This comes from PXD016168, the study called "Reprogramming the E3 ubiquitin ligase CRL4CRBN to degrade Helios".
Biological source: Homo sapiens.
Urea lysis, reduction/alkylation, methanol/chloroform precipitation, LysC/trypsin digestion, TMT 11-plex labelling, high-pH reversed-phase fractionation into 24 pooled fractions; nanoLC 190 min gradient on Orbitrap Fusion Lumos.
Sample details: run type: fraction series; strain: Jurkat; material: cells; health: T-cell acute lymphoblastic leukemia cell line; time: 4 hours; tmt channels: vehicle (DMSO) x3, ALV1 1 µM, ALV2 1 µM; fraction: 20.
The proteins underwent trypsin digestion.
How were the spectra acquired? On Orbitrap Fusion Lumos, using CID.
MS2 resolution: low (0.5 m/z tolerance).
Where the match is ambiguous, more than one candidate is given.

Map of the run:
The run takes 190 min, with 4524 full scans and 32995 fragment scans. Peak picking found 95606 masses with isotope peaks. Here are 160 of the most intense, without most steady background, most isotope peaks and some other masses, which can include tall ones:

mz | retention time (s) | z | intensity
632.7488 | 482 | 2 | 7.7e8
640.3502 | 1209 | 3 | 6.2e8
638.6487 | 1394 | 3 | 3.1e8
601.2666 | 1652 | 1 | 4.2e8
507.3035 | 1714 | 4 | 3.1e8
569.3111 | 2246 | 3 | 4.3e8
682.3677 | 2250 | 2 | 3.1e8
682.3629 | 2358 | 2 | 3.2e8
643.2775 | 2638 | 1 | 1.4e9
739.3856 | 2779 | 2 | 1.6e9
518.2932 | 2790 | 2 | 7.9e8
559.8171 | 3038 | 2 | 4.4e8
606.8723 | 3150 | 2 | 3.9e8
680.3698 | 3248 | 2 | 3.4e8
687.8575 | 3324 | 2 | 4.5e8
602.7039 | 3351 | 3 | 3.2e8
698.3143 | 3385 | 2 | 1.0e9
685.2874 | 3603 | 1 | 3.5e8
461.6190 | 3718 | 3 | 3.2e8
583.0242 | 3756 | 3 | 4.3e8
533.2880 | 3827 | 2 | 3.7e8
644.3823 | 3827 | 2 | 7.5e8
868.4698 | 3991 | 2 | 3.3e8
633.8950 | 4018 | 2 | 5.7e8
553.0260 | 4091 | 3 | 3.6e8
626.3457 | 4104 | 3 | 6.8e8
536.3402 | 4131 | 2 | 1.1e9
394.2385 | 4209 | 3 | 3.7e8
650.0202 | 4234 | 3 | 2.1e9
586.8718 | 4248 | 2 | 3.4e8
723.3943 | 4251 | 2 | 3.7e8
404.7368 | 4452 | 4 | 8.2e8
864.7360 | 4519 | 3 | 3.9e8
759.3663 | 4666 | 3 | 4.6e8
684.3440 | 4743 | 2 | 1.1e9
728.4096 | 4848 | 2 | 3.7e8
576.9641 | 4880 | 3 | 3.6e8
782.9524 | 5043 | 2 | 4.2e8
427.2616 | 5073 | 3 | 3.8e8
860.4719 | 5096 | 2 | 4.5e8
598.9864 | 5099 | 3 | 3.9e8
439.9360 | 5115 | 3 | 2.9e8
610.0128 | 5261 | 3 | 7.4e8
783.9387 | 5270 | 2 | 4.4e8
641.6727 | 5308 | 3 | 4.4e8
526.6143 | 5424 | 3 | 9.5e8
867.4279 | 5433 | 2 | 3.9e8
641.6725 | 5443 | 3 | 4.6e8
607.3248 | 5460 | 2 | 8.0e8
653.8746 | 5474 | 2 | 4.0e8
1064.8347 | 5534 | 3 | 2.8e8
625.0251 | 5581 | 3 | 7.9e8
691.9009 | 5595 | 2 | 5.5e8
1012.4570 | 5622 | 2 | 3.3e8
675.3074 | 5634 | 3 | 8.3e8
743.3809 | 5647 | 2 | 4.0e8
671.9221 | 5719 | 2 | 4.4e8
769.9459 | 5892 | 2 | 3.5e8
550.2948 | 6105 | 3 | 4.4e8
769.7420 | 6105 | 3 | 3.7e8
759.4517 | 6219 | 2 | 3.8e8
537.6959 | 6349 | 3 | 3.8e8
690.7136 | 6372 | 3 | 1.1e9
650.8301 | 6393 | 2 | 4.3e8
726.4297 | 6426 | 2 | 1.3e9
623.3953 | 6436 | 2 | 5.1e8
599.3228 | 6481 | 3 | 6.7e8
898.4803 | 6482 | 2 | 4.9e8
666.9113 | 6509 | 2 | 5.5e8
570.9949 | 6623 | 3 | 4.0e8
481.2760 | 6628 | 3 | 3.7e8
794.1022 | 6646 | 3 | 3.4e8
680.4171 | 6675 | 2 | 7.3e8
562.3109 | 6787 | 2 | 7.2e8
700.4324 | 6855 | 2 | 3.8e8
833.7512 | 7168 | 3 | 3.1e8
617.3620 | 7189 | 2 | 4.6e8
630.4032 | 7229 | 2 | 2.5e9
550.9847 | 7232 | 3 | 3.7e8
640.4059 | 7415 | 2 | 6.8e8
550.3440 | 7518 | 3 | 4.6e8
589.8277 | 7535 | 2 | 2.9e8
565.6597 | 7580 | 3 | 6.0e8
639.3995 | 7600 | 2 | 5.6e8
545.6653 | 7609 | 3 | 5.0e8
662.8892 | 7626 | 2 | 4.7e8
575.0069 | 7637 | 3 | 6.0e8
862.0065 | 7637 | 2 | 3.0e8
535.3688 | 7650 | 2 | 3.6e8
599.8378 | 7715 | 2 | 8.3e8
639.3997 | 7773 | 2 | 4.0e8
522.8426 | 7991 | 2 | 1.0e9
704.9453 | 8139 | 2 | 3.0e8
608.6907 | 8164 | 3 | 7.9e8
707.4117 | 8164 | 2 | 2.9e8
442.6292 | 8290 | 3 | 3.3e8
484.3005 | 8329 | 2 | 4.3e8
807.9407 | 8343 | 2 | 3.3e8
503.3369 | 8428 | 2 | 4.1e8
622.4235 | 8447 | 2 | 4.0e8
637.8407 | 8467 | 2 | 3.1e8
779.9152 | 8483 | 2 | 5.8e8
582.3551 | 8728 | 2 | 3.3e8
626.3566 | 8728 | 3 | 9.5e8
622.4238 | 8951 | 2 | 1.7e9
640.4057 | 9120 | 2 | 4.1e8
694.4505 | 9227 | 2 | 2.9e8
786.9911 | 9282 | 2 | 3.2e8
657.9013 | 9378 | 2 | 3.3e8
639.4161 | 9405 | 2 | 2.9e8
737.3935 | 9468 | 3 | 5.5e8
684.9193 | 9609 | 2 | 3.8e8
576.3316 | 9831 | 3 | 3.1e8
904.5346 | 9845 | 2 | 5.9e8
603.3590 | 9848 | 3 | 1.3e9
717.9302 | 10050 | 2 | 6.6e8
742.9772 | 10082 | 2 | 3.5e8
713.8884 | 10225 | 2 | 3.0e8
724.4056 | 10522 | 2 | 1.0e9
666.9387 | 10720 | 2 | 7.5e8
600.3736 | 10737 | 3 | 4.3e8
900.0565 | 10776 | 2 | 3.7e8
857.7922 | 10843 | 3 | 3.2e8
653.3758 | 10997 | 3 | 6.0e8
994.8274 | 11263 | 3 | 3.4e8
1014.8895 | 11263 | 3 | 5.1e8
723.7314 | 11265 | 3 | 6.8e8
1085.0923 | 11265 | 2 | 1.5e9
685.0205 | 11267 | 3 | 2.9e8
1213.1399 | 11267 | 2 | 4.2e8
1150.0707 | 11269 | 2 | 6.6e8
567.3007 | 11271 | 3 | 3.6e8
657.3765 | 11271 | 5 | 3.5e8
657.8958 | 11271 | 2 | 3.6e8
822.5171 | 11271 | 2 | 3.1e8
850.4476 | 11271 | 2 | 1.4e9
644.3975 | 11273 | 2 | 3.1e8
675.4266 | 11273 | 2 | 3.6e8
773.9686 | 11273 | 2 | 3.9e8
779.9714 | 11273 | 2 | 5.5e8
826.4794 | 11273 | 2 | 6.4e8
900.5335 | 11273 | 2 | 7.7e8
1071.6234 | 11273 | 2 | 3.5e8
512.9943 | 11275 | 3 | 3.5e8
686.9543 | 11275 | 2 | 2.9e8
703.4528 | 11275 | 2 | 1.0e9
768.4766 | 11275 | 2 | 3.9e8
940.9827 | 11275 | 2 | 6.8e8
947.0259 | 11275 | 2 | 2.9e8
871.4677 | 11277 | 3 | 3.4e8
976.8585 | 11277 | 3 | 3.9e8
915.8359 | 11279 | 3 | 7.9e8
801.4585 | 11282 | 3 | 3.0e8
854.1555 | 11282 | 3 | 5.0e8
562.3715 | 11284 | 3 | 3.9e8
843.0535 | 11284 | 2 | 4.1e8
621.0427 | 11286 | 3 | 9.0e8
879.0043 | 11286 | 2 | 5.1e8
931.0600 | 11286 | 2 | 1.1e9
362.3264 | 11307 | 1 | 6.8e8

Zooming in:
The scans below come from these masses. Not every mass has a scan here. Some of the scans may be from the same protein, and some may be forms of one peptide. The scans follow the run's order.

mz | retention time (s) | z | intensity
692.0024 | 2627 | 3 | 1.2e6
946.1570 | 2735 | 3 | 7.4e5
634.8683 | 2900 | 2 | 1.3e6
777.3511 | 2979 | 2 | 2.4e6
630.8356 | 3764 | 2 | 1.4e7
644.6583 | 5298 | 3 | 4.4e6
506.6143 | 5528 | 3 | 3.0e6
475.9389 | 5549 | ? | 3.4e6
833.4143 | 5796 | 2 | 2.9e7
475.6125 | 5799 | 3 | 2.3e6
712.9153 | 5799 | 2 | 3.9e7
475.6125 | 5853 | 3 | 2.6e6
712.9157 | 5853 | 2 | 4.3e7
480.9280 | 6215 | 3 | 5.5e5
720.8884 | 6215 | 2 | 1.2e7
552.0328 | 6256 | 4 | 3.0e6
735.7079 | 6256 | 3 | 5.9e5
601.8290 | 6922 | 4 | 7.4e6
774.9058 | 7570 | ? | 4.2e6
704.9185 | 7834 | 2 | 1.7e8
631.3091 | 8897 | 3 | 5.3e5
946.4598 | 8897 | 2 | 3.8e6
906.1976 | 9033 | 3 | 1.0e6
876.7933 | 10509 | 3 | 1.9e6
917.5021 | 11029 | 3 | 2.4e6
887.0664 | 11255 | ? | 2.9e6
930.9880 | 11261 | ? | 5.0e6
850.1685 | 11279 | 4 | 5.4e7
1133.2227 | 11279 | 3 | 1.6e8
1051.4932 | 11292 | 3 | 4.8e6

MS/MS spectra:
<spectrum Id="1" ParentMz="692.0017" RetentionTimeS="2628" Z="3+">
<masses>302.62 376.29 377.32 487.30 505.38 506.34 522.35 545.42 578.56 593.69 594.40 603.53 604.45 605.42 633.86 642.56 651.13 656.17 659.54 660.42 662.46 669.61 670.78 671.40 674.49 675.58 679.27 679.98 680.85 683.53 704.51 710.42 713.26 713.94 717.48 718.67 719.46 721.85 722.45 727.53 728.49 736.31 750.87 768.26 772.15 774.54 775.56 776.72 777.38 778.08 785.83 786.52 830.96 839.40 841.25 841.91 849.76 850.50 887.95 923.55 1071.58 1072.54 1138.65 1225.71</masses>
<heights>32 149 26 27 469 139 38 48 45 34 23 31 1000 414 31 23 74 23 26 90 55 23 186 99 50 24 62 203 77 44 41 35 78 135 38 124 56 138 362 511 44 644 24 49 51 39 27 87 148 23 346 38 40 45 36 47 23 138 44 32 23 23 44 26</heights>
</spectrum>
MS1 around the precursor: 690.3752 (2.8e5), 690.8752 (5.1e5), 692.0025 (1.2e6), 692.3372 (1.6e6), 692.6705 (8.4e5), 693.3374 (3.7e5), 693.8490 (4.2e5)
Top candidate: NDANC(cam)IHM(ox)VDNGIVEK(tmt)
Posterior probability: 0.99
Fragment ions: 376.29 -> y1, 377.32 -> y1 M+1, 505.38 -> y2, 506.34 -> y2 M+1, 604.45 -> y3, 605.42 -> y3 M+1, 660.42 -> a6, 679.27 -> b12^2, 717.48 -> y4, 736.31 -> b13^2, 774.54 -> y5, 785.83 -> b14^2, 1071.58 -> b9

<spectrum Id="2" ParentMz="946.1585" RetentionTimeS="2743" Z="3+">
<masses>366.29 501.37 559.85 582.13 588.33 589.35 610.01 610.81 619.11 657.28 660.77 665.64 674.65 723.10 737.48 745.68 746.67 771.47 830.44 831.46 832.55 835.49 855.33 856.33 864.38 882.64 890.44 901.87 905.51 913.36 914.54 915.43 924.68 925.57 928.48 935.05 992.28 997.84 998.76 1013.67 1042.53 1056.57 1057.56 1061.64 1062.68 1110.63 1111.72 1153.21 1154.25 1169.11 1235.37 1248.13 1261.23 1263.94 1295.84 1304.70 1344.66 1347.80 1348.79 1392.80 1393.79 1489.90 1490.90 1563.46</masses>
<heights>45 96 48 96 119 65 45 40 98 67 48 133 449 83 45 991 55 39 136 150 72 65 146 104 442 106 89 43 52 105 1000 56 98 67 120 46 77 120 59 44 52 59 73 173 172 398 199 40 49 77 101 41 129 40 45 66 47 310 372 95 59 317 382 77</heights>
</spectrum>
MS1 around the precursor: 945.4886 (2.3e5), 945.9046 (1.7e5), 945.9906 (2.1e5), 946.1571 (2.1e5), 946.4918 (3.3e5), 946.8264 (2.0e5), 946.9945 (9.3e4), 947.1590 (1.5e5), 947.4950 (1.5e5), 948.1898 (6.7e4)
Top candidate: (tmt)-SPSPPTQHTGQPPGQPSAPSQLSAPR
Posterior probability: 0.90
Fragment ions: 501.37 -> b3, 582.13 -> b9^2, 674.65 -> b11^2, 723.10 -> b12^2, 745.68 -> y15^2, 771.47 -> b13^2, 864.38 -> b15^2, 924.68 -> b7, 925.57 -> b7 M+1, 1013.67 -> y10, 1061.64 -> b8, 1110.63 -> y11, 1111.72 -> y11 M+1, 1295.84 -> y13, 1347.80 -> b11, 1392.80 -> y14, 1393.79 -> y14 M+1, 1489.90 -> y15

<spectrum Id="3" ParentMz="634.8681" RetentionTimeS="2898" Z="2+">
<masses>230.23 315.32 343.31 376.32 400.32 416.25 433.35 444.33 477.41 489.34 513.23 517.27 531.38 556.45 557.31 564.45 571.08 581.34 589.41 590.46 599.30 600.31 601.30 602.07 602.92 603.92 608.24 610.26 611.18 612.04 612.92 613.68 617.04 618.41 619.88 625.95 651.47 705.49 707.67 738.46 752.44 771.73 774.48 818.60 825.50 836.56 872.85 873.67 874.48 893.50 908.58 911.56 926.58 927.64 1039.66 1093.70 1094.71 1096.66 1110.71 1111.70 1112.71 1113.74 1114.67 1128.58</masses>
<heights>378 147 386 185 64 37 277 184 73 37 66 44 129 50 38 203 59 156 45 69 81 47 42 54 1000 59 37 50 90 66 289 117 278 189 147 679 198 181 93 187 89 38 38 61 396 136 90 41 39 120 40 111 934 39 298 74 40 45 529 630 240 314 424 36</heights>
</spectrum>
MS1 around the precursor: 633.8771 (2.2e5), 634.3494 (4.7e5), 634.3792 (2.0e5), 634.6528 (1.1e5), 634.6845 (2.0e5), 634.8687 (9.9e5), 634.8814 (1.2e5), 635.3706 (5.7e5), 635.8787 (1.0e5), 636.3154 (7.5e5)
Top candidate: (tmt)-LTSSSMGK(tmt)
Posterior probability: 0.99
Fragment ions: 315.32 -> a1, 343.31 -> b1, 376.32 -> y1, 433.35 -> y2, 444.33 -> b2, 513.23 -> b3-18, 531.38 -> b3, 564.45 -> y3, 590.46 -> a4, 618.41 -> b4, 625.95 -> precursor-18^2, 651.47 -> y4, 705.49 -> b5, 738.46 -> y5, 818.60 -> b6-18, 825.50 -> y6, 836.56 -> b6, 893.50 -> b7, 908.58 -> y7-18, 926.58 -> y7, 927.64 -> y7 M+1

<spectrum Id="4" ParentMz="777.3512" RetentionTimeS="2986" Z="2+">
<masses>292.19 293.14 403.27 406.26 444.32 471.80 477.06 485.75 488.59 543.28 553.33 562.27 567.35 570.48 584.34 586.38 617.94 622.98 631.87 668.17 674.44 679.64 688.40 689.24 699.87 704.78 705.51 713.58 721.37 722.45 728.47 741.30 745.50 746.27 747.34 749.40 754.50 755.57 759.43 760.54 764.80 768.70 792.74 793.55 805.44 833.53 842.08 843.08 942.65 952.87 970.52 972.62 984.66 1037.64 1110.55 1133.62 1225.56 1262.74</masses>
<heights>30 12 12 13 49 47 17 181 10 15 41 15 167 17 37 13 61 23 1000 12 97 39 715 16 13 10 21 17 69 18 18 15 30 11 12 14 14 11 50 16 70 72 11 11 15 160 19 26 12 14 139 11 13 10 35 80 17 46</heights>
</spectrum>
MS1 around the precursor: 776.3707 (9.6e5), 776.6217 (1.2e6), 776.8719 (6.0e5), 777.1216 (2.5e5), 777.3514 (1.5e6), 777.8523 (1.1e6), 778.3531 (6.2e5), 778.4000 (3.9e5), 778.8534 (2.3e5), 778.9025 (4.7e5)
Top candidate: (tmt)-VDC(cam)TQHYELC(cam)
Posterior probability: 0.99
Fragment ions: 292.19 -> y2, 444.32 -> b2, 485.75 -> b6^2, 567.35 -> y4-17 or b7^2, 584.34 -> y4, 631.87 -> b8^2, 688.40 -> b9^2, 705.51 -> b4, 721.37 -> y5, 722.45 -> y5 M+1, 833.53 -> b5, 970.52 -> b6, 1110.55 -> y8, 1133.62 -> b7, 1262.74 -> b8

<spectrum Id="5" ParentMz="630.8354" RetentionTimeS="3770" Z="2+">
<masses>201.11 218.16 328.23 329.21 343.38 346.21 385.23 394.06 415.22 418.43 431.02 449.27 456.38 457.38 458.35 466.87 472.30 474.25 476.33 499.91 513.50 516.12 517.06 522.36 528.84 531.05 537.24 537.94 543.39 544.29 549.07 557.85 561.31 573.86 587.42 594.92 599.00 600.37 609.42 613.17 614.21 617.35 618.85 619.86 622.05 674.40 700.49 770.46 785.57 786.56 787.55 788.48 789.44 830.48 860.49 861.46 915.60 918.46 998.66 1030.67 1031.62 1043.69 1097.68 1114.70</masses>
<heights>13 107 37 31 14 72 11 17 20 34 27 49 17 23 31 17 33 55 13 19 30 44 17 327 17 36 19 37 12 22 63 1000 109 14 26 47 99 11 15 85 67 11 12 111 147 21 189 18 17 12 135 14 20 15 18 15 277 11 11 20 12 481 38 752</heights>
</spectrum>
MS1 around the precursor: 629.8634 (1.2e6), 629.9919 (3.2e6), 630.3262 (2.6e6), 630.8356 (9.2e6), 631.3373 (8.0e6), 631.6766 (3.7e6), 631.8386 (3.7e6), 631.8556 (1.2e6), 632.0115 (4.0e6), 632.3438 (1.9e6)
Top candidate: (tmt)-IEDLSQQAQ
Posterior probability: 0.99
Fragment ions: 218.16 -> y2, 328.23 -> y3-18, 346.21 -> y3, 457.38 -> y4-17, 472.30 -> b2, 474.25 -> y4, 544.29 -> y5-17, 561.31 -> y5, 587.42 -> b3, 622.05 -> precursor-18^2, 674.40 -> y6, 700.49 -> b4, 787.55 -> b5, 788.48 -> b5 M+1, 789.44 -> y7, 915.60 -> b6, 1043.69 -> b7, 1097.68 -> b8-17, 1114.70 -> b8

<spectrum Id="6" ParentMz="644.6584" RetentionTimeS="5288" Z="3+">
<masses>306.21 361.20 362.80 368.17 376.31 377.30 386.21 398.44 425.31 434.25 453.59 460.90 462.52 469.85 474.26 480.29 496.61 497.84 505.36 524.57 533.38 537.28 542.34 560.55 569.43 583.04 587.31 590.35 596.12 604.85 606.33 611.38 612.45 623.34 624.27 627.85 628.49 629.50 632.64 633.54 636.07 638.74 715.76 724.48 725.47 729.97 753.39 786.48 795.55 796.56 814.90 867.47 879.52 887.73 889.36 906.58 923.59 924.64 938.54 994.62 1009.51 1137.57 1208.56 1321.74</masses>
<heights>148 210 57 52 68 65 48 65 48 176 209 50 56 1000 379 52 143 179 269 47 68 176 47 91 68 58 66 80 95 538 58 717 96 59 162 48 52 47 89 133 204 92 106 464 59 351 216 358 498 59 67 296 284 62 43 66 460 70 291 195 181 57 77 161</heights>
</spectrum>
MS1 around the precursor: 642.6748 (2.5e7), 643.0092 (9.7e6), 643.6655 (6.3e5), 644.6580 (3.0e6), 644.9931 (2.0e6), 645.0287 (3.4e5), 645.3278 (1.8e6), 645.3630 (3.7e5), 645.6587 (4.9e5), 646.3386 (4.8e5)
Top candidate: (tmt)-FC(cam)SENAAQALHLGER
Posterior probability: 0.99
Fragment ions: 306.21 -> y5^2, 361.20 -> y3, 362.80 -> y6^2, 398.44 -> y7^2, 434.25 -> b5^2, 462.52 -> y8^2, 469.85 -> b6^2, 474.26 -> y4, 497.84 -> y9^2, 505.36 -> b7^2, 533.38 -> y10^2, 537.28 -> b2, 560.55 -> b8-18^2, 569.43 -> b8^2, 590.35 -> y11^2, 596.12 -> b9-18^2, 604.85 -> b9^2, 606.33 -> b3-18, 611.38 -> y5, 612.45 -> y5 M+1, 624.27 -> b3, 638.74 -> precursor-18^3, 724.48 -> y6, 725.47 -> y6 M+1, 729.97 -> b11^2, 753.39 -> b4, 786.48 -> b12^2, 795.55 -> y7, 796.56 -> y7 M+1, 814.90 -> b13^2, 867.47 -> b5, 879.52 -> b14^2, 906.58 -> y8-17, 923.59 -> y8, 924.64 -> y8 M+1, 938.54 -> b6, 994.62 -> y9, 1009.51 -> b7, 1137.57 -> b8, 1208.56 -> b9, 1321.74 -> b10

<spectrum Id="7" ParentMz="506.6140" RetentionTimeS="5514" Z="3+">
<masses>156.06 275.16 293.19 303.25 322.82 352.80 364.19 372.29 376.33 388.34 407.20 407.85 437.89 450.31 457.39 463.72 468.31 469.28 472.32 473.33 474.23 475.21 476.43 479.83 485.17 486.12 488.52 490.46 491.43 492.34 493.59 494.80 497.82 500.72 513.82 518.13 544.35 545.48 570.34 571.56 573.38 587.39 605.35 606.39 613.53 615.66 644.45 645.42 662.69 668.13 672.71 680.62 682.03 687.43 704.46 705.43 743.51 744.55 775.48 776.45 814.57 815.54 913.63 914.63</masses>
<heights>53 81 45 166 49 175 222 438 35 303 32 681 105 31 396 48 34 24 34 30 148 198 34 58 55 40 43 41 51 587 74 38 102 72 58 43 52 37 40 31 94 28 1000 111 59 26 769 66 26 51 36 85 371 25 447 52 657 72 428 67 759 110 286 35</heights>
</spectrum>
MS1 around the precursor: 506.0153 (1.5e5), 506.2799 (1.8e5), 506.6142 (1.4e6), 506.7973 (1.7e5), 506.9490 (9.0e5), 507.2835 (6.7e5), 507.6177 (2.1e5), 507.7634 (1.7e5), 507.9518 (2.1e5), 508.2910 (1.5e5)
Top candidate: (tmt)-VDEAVAVLQAHH
Posterior probability: 0.99
Fragment ions: 156.06 -> y1, 275.16 -> y2-18, 293.19 -> y2, 303.25 -> y5^2, 352.80 -> y6^2, 364.19 -> y3, 372.29 -> b5^2, 388.34 -> y7^2, 407.85 -> b6^2, 437.89 -> y8^2, 457.39 -> b7^2, 474.23 -> y4-18, 475.21 -> y4-17, 492.34 -> y4, 573.38 -> b3, 587.39 -> y5-18, 605.35 -> y5, 606.39 -> y5 M+1, 613.53 -> b10^2, 644.45 -> b4, 645.42 -> b4 M+1, 682.03 -> b11^2, 687.43 -> y6-17, 704.46 -> y6, 705.43 -> y6 M+1, 743.51 -> b5, 744.55 -> b5 M+1, 775.48 -> y7, 776.45 -> y7 M+1, 814.57 -> b6, 815.54 -> b6 M+1, 913.63 -> b7, 914.63 -> b7 M+1

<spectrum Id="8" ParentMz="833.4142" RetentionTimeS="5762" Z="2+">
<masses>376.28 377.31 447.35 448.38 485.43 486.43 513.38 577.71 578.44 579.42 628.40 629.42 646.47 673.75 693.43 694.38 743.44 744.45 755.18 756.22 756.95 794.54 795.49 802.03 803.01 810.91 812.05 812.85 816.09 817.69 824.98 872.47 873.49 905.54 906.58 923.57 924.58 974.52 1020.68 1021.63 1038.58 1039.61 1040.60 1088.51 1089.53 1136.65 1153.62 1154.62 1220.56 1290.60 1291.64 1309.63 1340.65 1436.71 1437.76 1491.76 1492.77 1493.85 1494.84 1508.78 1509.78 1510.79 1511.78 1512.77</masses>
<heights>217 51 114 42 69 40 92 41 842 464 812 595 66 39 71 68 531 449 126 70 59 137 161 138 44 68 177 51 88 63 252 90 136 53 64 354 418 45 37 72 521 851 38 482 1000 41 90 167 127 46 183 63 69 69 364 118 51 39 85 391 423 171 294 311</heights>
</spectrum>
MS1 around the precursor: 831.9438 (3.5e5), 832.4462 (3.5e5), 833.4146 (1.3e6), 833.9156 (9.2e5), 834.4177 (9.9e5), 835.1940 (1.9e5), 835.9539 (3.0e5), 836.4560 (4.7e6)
Top candidate: (tmt)-PWDDETDMAK(tmt)
Posterior probability: 0.99
Fragment ions: 376.28 -> y1, 377.31 -> y1 M+1, 447.35 -> y2, 448.38 -> y2 M+1, 485.43 -> a2, 513.38 -> b2, 578.44 -> y3, 628.40 -> b3, 693.43 -> y4, 743.44 -> b4, 794.54 -> y5, 872.47 -> b5, 905.54 -> y6-18, 906.58 -> y6-17, 923.57 -> y6, 1020.68 -> y7-18, 1021.63 -> y7-17, 1038.58 -> y7, 1088.51 -> b7, 1136.65 -> y8-17, 1153.62 -> y8, 1290.60 -> b9

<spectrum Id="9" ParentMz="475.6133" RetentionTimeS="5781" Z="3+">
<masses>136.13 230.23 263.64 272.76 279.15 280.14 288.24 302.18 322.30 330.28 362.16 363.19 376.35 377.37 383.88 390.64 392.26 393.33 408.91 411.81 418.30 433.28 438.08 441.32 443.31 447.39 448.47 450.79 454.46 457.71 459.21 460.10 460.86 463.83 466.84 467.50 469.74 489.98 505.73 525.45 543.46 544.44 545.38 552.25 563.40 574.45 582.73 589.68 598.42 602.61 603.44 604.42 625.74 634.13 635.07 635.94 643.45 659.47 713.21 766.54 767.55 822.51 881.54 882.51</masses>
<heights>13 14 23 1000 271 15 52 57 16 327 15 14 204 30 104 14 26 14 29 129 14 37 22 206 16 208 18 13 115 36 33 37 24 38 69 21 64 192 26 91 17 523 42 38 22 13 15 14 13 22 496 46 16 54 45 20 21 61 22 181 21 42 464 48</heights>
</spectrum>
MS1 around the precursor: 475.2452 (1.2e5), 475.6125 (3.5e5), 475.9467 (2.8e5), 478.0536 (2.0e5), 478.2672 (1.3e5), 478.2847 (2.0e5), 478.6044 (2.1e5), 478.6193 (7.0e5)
Top candidate: (tmt)-M(ox)LIYDPAK(tmt)
Posterior probability: 0.99
Fragment ions: 272.76 -> y3^2, 330.28 -> y4^2, 376.35 -> y1, 383.88 -> b4^2, 411.81 -> y5^2, 441.32 -> b5^2, 447.39 -> y2, 448.47 -> y2 M+1, 489.98 -> b6^2, 544.44 -> y3, 545.38 -> y3 M+1, 603.44 -> b3, 604.42 -> b3 M+1, 659.47 -> y4, 766.54 -> b4, 767.55 -> b4 M+1, 822.51 -> y5, 881.54 -> b5, 882.51 -> b5 M+1

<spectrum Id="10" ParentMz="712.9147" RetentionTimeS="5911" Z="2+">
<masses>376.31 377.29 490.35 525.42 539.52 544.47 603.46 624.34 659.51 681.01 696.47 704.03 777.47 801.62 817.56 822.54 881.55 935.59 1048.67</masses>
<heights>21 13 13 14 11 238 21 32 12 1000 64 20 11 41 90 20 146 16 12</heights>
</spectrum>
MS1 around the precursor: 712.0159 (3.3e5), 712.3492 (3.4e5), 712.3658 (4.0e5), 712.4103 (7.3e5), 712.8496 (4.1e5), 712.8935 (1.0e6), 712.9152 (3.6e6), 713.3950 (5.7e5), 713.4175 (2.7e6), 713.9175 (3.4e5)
The same neutral mass as scan 9, at another charge, but 2 min later. The peaks in common include scan 9's b3, b5, y1 and y3.
Top candidate: (tmt)-M(ox)LIYDPAK(tmt)
Posterior probability: 0.99
Fragment ions: 376.31 -> y1, 490.35 -> b2, 544.47 -> y3, 603.46 -> b3, 704.03 -> precursor-18^2, 881.55 -> b5

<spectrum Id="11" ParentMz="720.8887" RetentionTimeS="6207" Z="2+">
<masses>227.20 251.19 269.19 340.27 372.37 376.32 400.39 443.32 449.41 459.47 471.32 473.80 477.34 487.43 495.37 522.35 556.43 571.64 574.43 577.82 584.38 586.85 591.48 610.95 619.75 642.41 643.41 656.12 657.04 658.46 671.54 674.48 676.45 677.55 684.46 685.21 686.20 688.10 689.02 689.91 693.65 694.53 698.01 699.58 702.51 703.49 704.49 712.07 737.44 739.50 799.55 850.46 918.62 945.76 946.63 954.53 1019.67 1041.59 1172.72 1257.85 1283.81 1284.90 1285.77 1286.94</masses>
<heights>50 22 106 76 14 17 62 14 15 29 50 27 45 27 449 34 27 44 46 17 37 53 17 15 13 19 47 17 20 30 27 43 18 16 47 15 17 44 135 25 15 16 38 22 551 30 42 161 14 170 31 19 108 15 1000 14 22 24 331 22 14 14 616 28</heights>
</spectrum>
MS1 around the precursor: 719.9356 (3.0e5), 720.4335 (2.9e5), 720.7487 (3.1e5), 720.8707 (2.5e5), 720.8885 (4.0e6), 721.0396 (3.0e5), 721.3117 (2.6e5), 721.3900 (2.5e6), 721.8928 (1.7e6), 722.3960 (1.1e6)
Top candidate: (tmt)-GISSQPFPELH
Posterior probability: 0.99
Fragment ions: 251.19 -> y2-18, 269.19 -> y2, 400.39 -> b2, 459.47 -> a3, 477.34 -> y4-18, 487.43 -> b3, 495.37 -> y4, 556.43 -> b4-18, 574.43 -> b4, 674.48 -> a5, 684.46 -> b5-18, 702.51 -> b5, 703.49 -> b5 M+1, 712.07 -> precursor-18^2, 739.50 -> y6, 799.55 -> b6, 918.62 -> a7, 946.63 -> b7, 1041.59 -> y9, 1172.72 -> b9, 1257.85 -> a10, 1285.77 -> b10, 1286.94 -> b10 M+1

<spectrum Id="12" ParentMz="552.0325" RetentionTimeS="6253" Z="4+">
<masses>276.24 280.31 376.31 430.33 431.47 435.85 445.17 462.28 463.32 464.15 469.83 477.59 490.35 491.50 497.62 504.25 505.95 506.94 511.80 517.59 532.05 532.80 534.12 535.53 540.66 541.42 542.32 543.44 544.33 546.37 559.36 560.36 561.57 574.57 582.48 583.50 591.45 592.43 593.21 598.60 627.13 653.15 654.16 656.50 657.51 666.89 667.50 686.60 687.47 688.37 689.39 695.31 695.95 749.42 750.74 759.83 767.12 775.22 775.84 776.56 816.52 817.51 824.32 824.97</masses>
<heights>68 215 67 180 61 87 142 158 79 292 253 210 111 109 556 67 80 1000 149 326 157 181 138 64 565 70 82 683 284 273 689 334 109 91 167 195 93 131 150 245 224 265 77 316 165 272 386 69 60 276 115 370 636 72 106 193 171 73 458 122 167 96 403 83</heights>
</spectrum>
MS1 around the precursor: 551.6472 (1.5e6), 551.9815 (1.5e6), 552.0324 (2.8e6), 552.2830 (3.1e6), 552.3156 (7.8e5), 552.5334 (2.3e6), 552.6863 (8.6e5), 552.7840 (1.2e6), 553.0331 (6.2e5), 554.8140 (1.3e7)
Top candidate: (tmt)-AELIC(cam)HLEHGQEPWTR
Posterior probability: 0.99
Fragment ions: 276.24 -> y2, 280.31 -> y4^2, 430.33 -> b2, 431.47 -> b2 M+1, 462.28 -> y3, 464.15 -> y11^3 or b10^3, 477.59 -> b6^2, 505.95 -> y8^2, 506.94 -> b11^3, 517.59 -> y12^3, 534.12 -> b7^2, 542.32 -> y4-17, 543.44 -> b3, 544.33 -> b3 M+1, 559.36 -> y4, 560.36 -> y4 M+1, 598.60 -> b8^2, 627.13 -> y10^2, 656.50 -> b4, 657.51 -> b4 M+1, 666.89 -> b9^2, 688.37 -> y5, 689.39 -> y5 M+1, 695.31 -> y11^2 or b10^2, 775.84 -> y12^2, 816.52 -> y6 or b5, 824.32 -> b12^2

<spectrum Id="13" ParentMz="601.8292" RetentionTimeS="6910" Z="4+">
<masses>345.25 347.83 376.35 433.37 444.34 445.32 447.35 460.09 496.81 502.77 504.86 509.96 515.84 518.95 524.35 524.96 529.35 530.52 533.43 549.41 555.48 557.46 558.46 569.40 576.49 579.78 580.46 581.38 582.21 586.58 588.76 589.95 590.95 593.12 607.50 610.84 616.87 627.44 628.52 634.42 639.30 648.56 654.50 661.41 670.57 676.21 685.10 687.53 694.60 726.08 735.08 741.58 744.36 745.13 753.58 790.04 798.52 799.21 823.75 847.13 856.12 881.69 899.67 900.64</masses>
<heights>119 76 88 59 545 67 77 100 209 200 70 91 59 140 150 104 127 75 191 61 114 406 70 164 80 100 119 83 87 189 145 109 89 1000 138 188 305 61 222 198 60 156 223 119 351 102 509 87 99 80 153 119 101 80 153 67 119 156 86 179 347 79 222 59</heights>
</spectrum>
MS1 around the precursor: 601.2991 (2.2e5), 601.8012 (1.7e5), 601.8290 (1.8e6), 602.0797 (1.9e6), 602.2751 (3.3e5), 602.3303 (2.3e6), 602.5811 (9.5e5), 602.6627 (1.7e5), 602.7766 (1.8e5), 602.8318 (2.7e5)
Top candidate: (tmt)-WLVLGTHTSDEQNHLVVAR
Posterior probability: 0.99
Fragment ions: 345.25 -> y3, 347.83 -> y6^2, 444.34 -> y4, 445.32 -> y4 M+1, 518.95 -> b7^2, 529.35 -> b2, 533.43 -> y9^2, 557.46 -> y5, 558.46 -> y5 M+1, 569.40 -> b8^2, 593.12 -> y16^3, 616.87 -> b14^3, 628.52 -> b3, 634.42 -> y11^2, 670.57 -> b10^2, 685.10 -> y12^2, 694.60 -> y6, 726.08 -> b11-18^2, 735.08 -> b11^2, 741.58 -> b4, 753.58 -> y13^2, 790.04 -> b12-18^2, 798.52 -> b5, 799.21 -> b12^2, 856.12 -> b13^2, 881.69 -> b6-18, 899.67 -> b6, 900.64 -> b6 M+1

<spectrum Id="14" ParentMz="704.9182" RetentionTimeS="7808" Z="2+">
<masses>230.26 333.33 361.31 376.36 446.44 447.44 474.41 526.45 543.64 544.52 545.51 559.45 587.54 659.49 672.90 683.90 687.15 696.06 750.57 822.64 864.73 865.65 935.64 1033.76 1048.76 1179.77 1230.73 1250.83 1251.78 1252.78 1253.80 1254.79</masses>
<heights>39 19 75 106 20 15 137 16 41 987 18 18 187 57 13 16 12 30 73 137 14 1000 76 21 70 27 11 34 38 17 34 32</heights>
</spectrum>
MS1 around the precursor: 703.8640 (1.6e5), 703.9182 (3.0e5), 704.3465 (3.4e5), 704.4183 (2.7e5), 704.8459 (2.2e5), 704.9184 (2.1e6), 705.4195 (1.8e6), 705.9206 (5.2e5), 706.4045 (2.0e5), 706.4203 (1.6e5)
Compared with scan 10, this peptide measures about 15.99 Da lighter. Recurring here: scan 10's y1 and y3. Shifted by that mass: scan 10's b2 to 474.41, b3 to 587.54, b5 to 865.65.
Top candidate: (tmt)-MLIYDPAK(tmt)
Posterior probability: 0.99
Fragment ions: 333.33 -> a1, 361.31 -> b1, 376.36 -> y1, 446.44 -> a2, 447.44 -> y2, 474.41 -> b2, 526.45 -> y3-18, 544.52 -> y3, 545.51 -> y3 M+1, 587.54 -> b3, 659.49 -> y4, 696.06 -> precursor-18^2, 750.57 -> b4, 822.64 -> y5, 865.65 -> b5, 935.64 -> y6, 1033.76 -> b7, 1048.76 -> y7

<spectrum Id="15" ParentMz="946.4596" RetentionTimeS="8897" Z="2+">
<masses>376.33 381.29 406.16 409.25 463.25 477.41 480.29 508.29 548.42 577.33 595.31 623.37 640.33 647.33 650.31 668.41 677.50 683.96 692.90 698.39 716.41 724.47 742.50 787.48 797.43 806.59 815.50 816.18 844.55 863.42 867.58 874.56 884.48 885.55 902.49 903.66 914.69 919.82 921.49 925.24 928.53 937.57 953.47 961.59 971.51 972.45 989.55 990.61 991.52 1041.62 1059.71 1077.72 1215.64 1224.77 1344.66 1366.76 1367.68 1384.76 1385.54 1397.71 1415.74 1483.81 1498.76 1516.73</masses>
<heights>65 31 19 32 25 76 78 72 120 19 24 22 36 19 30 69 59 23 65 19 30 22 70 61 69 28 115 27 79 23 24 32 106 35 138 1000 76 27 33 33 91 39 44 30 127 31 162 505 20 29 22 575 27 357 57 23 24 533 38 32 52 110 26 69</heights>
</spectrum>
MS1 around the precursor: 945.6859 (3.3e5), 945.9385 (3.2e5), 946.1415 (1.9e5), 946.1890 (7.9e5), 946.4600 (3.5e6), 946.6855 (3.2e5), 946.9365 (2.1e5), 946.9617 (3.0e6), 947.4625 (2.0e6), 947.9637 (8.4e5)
Top candidate: GFGFVC(cam)FSSPEEATK(tmt)
Posterior probability: 0.99
Fragment ions: 376.33 -> y1, 381.29 -> a4, 409.25 -> b4, 477.41 -> y2, 480.29 -> a5, 508.29 -> b5, 548.42 -> y3, 640.33 -> a6, 650.31 -> b6-18, 668.41 -> b6, 677.50 -> y4, 692.90 -> y10^2, 742.50 -> y11^2, 787.48 -> a7, 797.43 -> b7-18, 806.59 -> y5, 815.50 -> b7, 816.18 -> y12^2, 844.55 -> y13^2, 874.56 -> a8, 884.48 -> b8-18, 902.49 -> b8, 903.66 -> y6, 937.57 -> precursor-18^2, 961.59 -> a9, 971.51 -> b9-18, 972.45 -> b9-18 M+1, 989.55 -> b9, 990.61 -> y7, 991.52 -> y7 M+1, 1059.71 -> y8-18, 1077.72 -> y8, 1215.64 -> b11, 1224.77 -> y9, 1344.66 -> b12, 1366.76 -> y10-18, 1367.68 -> y10-17, 1384.76 -> y10, 1397.71 -> b13-18, 1415.74 -> b13, 1483.81 -> y11, 1498.76 -> b14-18, 1516.73 -> b14

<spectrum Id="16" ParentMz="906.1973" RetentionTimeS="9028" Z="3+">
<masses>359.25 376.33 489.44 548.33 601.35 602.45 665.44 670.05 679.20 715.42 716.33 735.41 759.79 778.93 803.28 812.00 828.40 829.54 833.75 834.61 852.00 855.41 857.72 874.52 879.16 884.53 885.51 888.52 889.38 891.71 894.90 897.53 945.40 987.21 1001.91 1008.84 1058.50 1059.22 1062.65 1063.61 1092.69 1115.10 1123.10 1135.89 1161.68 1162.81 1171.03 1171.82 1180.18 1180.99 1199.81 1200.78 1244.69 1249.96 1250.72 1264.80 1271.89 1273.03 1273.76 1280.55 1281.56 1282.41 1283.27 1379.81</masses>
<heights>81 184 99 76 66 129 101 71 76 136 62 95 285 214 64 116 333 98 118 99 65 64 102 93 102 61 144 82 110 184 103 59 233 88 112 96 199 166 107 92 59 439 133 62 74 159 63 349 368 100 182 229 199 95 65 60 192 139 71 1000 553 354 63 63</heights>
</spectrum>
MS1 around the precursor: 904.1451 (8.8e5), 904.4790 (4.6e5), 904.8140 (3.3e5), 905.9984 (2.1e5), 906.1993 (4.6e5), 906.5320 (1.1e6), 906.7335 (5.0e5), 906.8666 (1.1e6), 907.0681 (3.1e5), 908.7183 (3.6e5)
Top candidate: (tmt)-ENQNIAYVSLRPAQTTVLIK(tmt)
Posterior probability: 0.99
Fragment ions: 359.25 -> b1, 376.33 -> y1, 489.44 -> y2, 601.35 -> b3, 602.45 -> y3, 715.42 -> b4, 716.33 -> b4 M+1, 735.41 -> y11^2, 759.79 -> b11^2, 778.93 -> y12^2, 828.40 -> b5 or y13^2, 945.40 -> y15^2, 1001.91 -> y16^2, 1008.84 -> b16^2, 1058.50 -> b17^2 or y17^2, 1062.65 -> b7, 1063.61 -> b7 M+1, 1115.10 -> b18^2, 1123.10 -> y18^2, 1161.68 -> b8, 1180.18 -> y19^2, 1199.81 -> y9

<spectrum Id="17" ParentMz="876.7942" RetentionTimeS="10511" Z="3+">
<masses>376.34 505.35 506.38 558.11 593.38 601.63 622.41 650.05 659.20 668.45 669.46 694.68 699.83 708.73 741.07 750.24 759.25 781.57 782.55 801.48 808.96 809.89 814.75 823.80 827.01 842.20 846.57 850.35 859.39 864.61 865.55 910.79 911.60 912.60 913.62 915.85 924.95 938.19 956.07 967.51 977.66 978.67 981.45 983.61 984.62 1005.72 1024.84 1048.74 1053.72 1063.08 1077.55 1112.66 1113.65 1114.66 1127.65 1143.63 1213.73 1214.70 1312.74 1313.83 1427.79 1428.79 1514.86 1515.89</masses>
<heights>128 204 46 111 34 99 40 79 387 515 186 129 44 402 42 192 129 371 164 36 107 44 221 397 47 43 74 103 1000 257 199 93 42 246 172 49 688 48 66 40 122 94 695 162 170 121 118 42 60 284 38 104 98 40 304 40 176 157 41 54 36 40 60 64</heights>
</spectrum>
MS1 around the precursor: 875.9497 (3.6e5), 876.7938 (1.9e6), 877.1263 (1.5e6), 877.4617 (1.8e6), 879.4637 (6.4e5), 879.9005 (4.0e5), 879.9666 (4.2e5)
Top candidate: (tmt)-SLYVGDLHSDVTEAMLYEK(tmt)
Posterior probability: 0.99
Fragment ions: 376.34 -> y1, 505.35 -> y2, 506.38 -> y2 M+1, 558.11 -> b8^2, 593.38 -> b3, 601.63 -> b9^2, 650.05 -> b10-18^2, 659.20 -> b10^2, 668.45 -> y3, 669.46 -> y3 M+1, 708.73 -> b11^2, 750.24 -> b12-18^2, 759.25 -> b12^2, 781.57 -> y4, 782.55 -> y4 M+1, 814.75 -> b13-18^2, 823.80 -> b13^2, 846.57 -> b6-18, 859.39 -> b14^2, 864.61 -> b6, 912.60 -> y5, 913.62 -> y5 M+1, 924.95 -> b15^2, 977.66 -> b7, 978.67 -> b7 M+1, 981.45 -> b16^2, 983.61 -> y6, 1053.72 -> b17-18^2, 1112.66 -> y7, 1213.73 -> y8, 1214.70 -> y8 M+1, 1312.74 -> y9, 1427.79 -> y10, 1428.79 -> y10 M+1, 1514.86 -> y11, 1515.89 -> y11 M+1

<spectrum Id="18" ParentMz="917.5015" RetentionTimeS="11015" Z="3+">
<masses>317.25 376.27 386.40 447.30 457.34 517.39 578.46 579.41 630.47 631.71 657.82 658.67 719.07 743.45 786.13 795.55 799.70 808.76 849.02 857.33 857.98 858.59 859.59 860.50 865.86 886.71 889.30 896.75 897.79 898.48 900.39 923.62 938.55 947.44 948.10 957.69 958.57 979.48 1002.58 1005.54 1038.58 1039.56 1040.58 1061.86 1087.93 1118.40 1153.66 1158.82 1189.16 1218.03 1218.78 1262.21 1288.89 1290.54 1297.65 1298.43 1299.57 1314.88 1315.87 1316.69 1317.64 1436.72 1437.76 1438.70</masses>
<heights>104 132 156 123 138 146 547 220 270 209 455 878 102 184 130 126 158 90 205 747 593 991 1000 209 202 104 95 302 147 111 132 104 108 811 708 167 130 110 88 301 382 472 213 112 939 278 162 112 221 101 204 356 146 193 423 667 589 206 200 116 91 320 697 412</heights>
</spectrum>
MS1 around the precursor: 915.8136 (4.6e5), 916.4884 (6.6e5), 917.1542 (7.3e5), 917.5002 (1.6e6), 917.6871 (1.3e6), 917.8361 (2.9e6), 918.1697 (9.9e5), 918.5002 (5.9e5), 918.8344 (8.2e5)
Relative to scan 8, this peptide measures about 1084.67 Da heavier. The peaks in common include that scan's y2, y3, y6, y7 and y8.
Top candidate: (tmt)-SSILLDVK(tmt)PWDDETDMAK(tmt)
Posterior probability: 0.99
Fragment ions: 317.25 -> b1, 376.27 -> y1 or a2, 447.30 -> y2, 517.39 -> b3, 578.46 -> y3, 579.41 -> y3 M+1, 630.47 -> b4, 719.07 -> y10^2, 743.45 -> b5, 799.70 -> b10^2, 857.33 -> b11^2, 858.59 -> b6, 923.62 -> y6, 947.44 -> y12^2, 957.69 -> b7, 958.57 -> b7 M+1, 979.48 -> b13^2, 1038.58 -> y7, 1153.66 -> y8, 1218.03 -> y17^2, 1314.88 -> b8, 1315.87 -> b8 M+1, 1436.72 -> y10

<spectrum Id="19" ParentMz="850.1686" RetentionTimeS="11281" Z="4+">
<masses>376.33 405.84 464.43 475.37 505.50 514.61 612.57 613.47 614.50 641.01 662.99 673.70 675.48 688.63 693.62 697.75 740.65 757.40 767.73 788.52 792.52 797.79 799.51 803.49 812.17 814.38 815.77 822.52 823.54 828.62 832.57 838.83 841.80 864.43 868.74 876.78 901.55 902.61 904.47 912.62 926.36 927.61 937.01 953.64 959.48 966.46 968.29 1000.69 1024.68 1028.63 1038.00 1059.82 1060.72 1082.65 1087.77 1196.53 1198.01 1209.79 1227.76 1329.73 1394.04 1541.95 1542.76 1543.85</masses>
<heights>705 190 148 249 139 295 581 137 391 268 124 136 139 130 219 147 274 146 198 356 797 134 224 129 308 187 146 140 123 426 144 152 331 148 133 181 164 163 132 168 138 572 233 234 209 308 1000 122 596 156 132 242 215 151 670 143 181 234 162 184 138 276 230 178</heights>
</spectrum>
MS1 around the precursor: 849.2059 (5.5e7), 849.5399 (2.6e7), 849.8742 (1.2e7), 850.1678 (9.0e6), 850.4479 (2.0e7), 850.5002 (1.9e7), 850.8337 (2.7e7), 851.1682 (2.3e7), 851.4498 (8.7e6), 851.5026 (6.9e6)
Top candidate: (tmt)-TEDSLEGC(cam)LDC(cam)LLQALAQNNTETSEK(tmt)
Posterior probability: 0.90
Fragment ions: 376.33 -> y1, 505.50 -> y2, 675.48 -> y4-18 or b10^2, 693.62 -> y4, 757.40 -> b5-18, 822.52 -> y5, 868.74 -> b13^2, 904.47 -> b6, 968.29 -> b15^2, 1024.68 -> b16^2, 1082.65 -> y17^2

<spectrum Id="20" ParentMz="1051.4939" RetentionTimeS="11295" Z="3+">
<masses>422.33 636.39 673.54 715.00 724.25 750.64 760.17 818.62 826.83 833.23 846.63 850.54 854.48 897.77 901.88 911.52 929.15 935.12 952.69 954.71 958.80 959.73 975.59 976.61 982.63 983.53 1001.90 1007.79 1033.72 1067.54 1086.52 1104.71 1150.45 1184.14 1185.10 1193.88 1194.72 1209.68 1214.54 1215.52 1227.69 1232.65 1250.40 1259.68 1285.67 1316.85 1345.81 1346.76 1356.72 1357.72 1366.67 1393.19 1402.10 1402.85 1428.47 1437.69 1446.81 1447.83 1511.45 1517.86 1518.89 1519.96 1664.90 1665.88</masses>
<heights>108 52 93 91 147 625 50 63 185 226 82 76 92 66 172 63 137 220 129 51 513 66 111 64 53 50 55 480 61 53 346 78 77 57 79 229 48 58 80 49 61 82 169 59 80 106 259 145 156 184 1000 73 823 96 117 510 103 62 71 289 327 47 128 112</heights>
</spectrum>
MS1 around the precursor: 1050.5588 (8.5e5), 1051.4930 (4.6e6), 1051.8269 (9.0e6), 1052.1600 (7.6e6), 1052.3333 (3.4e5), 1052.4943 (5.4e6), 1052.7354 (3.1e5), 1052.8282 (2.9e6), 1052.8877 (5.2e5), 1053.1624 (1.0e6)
Top candidate: (tmt)-VGTDMLEEQITAFEDYVQSMDVAAFN
Posterior probability: 0.90
Fragment ions: 422.33 -> y4, 636.39 -> y6, 673.54 -> b10^2, 833.23 -> b13^2, 846.63 -> b6, 854.48 -> y8, 897.77 -> b14^2, 975.59 -> b7, 976.61 -> b7 M+1, 982.63 -> y9, 1086.52 -> b17^2 or b8-18, 1104.71 -> b8, 1150.45 -> b18^2, 1193.88 -> b19^2, 1214.54 -> b9-18, 1215.52 -> b9-18 M+1, 1227.69 -> y11-17, 1232.65 -> b9, 1250.40 -> b20-18^2, 1316.85 -> b21^2, 1345.81 -> b10, 1346.76 -> b10 M+1, 1402.10 -> b23^2, 1428.47 -> b24-18^2, 1446.81 -> b11, 1447.83 -> b11 M+1, 1517.86 -> b12, 1518.89 -> b12 M+1, 1664.90 -> b13, 1665.88 -> b13 M+1

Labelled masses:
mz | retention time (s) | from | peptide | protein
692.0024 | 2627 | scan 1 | NDANC(cam)IHM(ox)VDNGIVEK(tmt) | RAP1GDS1
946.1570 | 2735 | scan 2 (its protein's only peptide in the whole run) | (tmt)-SPSPPTQHTGQPPGQPSAPSQLSAPR | ARHGAP17 (rests on one peptide)
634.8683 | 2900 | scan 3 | (tmt)-LTSSSMGK(tmt) | WDR76
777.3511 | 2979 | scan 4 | (tmt)-VDC(cam)TQHYELC(cam) | TXNDC5
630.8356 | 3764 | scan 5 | (tmt)-IEDLSQQAQ | NACA
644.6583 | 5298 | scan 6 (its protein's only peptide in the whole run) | (tmt)-FC(cam)SENAAQALHLGER | TRIM8 (rests on one peptide)
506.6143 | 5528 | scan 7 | (tmt)-VDEAVAVLQAHH | PABPC4
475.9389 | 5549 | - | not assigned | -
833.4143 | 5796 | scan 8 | (tmt)-PWDDETDMAK(tmt) | EEF1B2
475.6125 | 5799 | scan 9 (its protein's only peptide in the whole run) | (tmt)-M(ox)LIYDPAK(tmt) | CDK1 (rests on one peptide)
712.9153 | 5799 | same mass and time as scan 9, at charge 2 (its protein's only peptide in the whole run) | (tmt)-M(ox)LIYDPAK(tmt) | CDK1 (rests on one peptide)
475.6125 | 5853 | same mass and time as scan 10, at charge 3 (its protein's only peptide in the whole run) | (tmt)-M(ox)LIYDPAK(tmt) | CDK1 (rests on one peptide)
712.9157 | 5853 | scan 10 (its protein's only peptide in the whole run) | (tmt)-M(ox)LIYDPAK(tmt) | CDK1 (rests on one peptide)
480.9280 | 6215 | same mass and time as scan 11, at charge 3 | (tmt)-GISSQPFPELH | PSMD5
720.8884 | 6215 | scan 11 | (tmt)-GISSQPFPELH | PSMD5
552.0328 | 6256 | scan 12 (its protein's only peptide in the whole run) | (tmt)-AELIC(cam)HLEHGQEPWTR | ZNF264 (rests on one peptide)
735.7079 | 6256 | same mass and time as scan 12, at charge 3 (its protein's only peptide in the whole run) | (tmt)-AELIC(cam)HLEHGQEPWTR | ZNF264 (rests on one peptide)
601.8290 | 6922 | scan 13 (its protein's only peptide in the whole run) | (tmt)-WLVLGTHTSDEQNHLVVAR | RBBP7 (rests on one peptide)
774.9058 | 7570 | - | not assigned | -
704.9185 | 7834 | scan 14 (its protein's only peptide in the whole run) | (tmt)-MLIYDPAK(tmt) | CDK1 (rests on one peptide)
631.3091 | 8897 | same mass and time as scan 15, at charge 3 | GFGFVC(cam)FSSPEEATK(tmt) | PABPC4 (or a close relative)
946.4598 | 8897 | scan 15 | GFGFVC(cam)FSSPEEATK(tmt) | PABPC4 (or a close relative)
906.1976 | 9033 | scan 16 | (tmt)-ENQNIAYVSLRPAQTTVLIK(tmt) | WDR76
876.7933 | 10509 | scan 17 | (tmt)-SLYVGDLHSDVTEAMLYEK(tmt) | PABPC4
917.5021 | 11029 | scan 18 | (tmt)-SSILLDVK(tmt)PWDDETDMAK(tmt) | EEF1B2
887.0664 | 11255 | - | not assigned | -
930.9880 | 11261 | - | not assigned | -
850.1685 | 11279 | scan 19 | (tmt)-TEDSLEGC(cam)LDC(cam)LLQALAQNNTETSEK(tmt) | RAP1GDS1
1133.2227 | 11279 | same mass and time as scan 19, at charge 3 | (tmt)-TEDSLEGC(cam)LDC(cam)LLQALAQNNTETSEK(tmt) | RAP1GDS1
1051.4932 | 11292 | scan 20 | (tmt)-VGTDMLEEQITAFEDYVQSMDVAAFN | EEF1B2

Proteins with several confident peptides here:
- Scans 1 and 19: 2 peptides of Rap1 GTPase-GDP dissociation stimulator 1 (RAP1GDS1, P52306). These scans cover residues 19-44 and 346-361 of its 607 residues.
- Scans 3 and 16: 2 peptides of WD repeat-containing protein 76 (WDR76, Q9H967). These scans cover residues 26-45 and 443-450 of its 626 residues.
- Scans 7, 15 and 17: 3 peptides of Polyadenylate-binding protein 4 (PABPC4, Q13310). These scans cover residues 12-30, 334-348 and 616-627 of its 644 residues. 1 of the peptides could also come from a close relative.
- Scans 8, 18 and 20: 3 peptides of Elongation factor 1-beta (EEF1B2, P24534). These scans cover residues 140-157 and 198-223 of its 225 residues.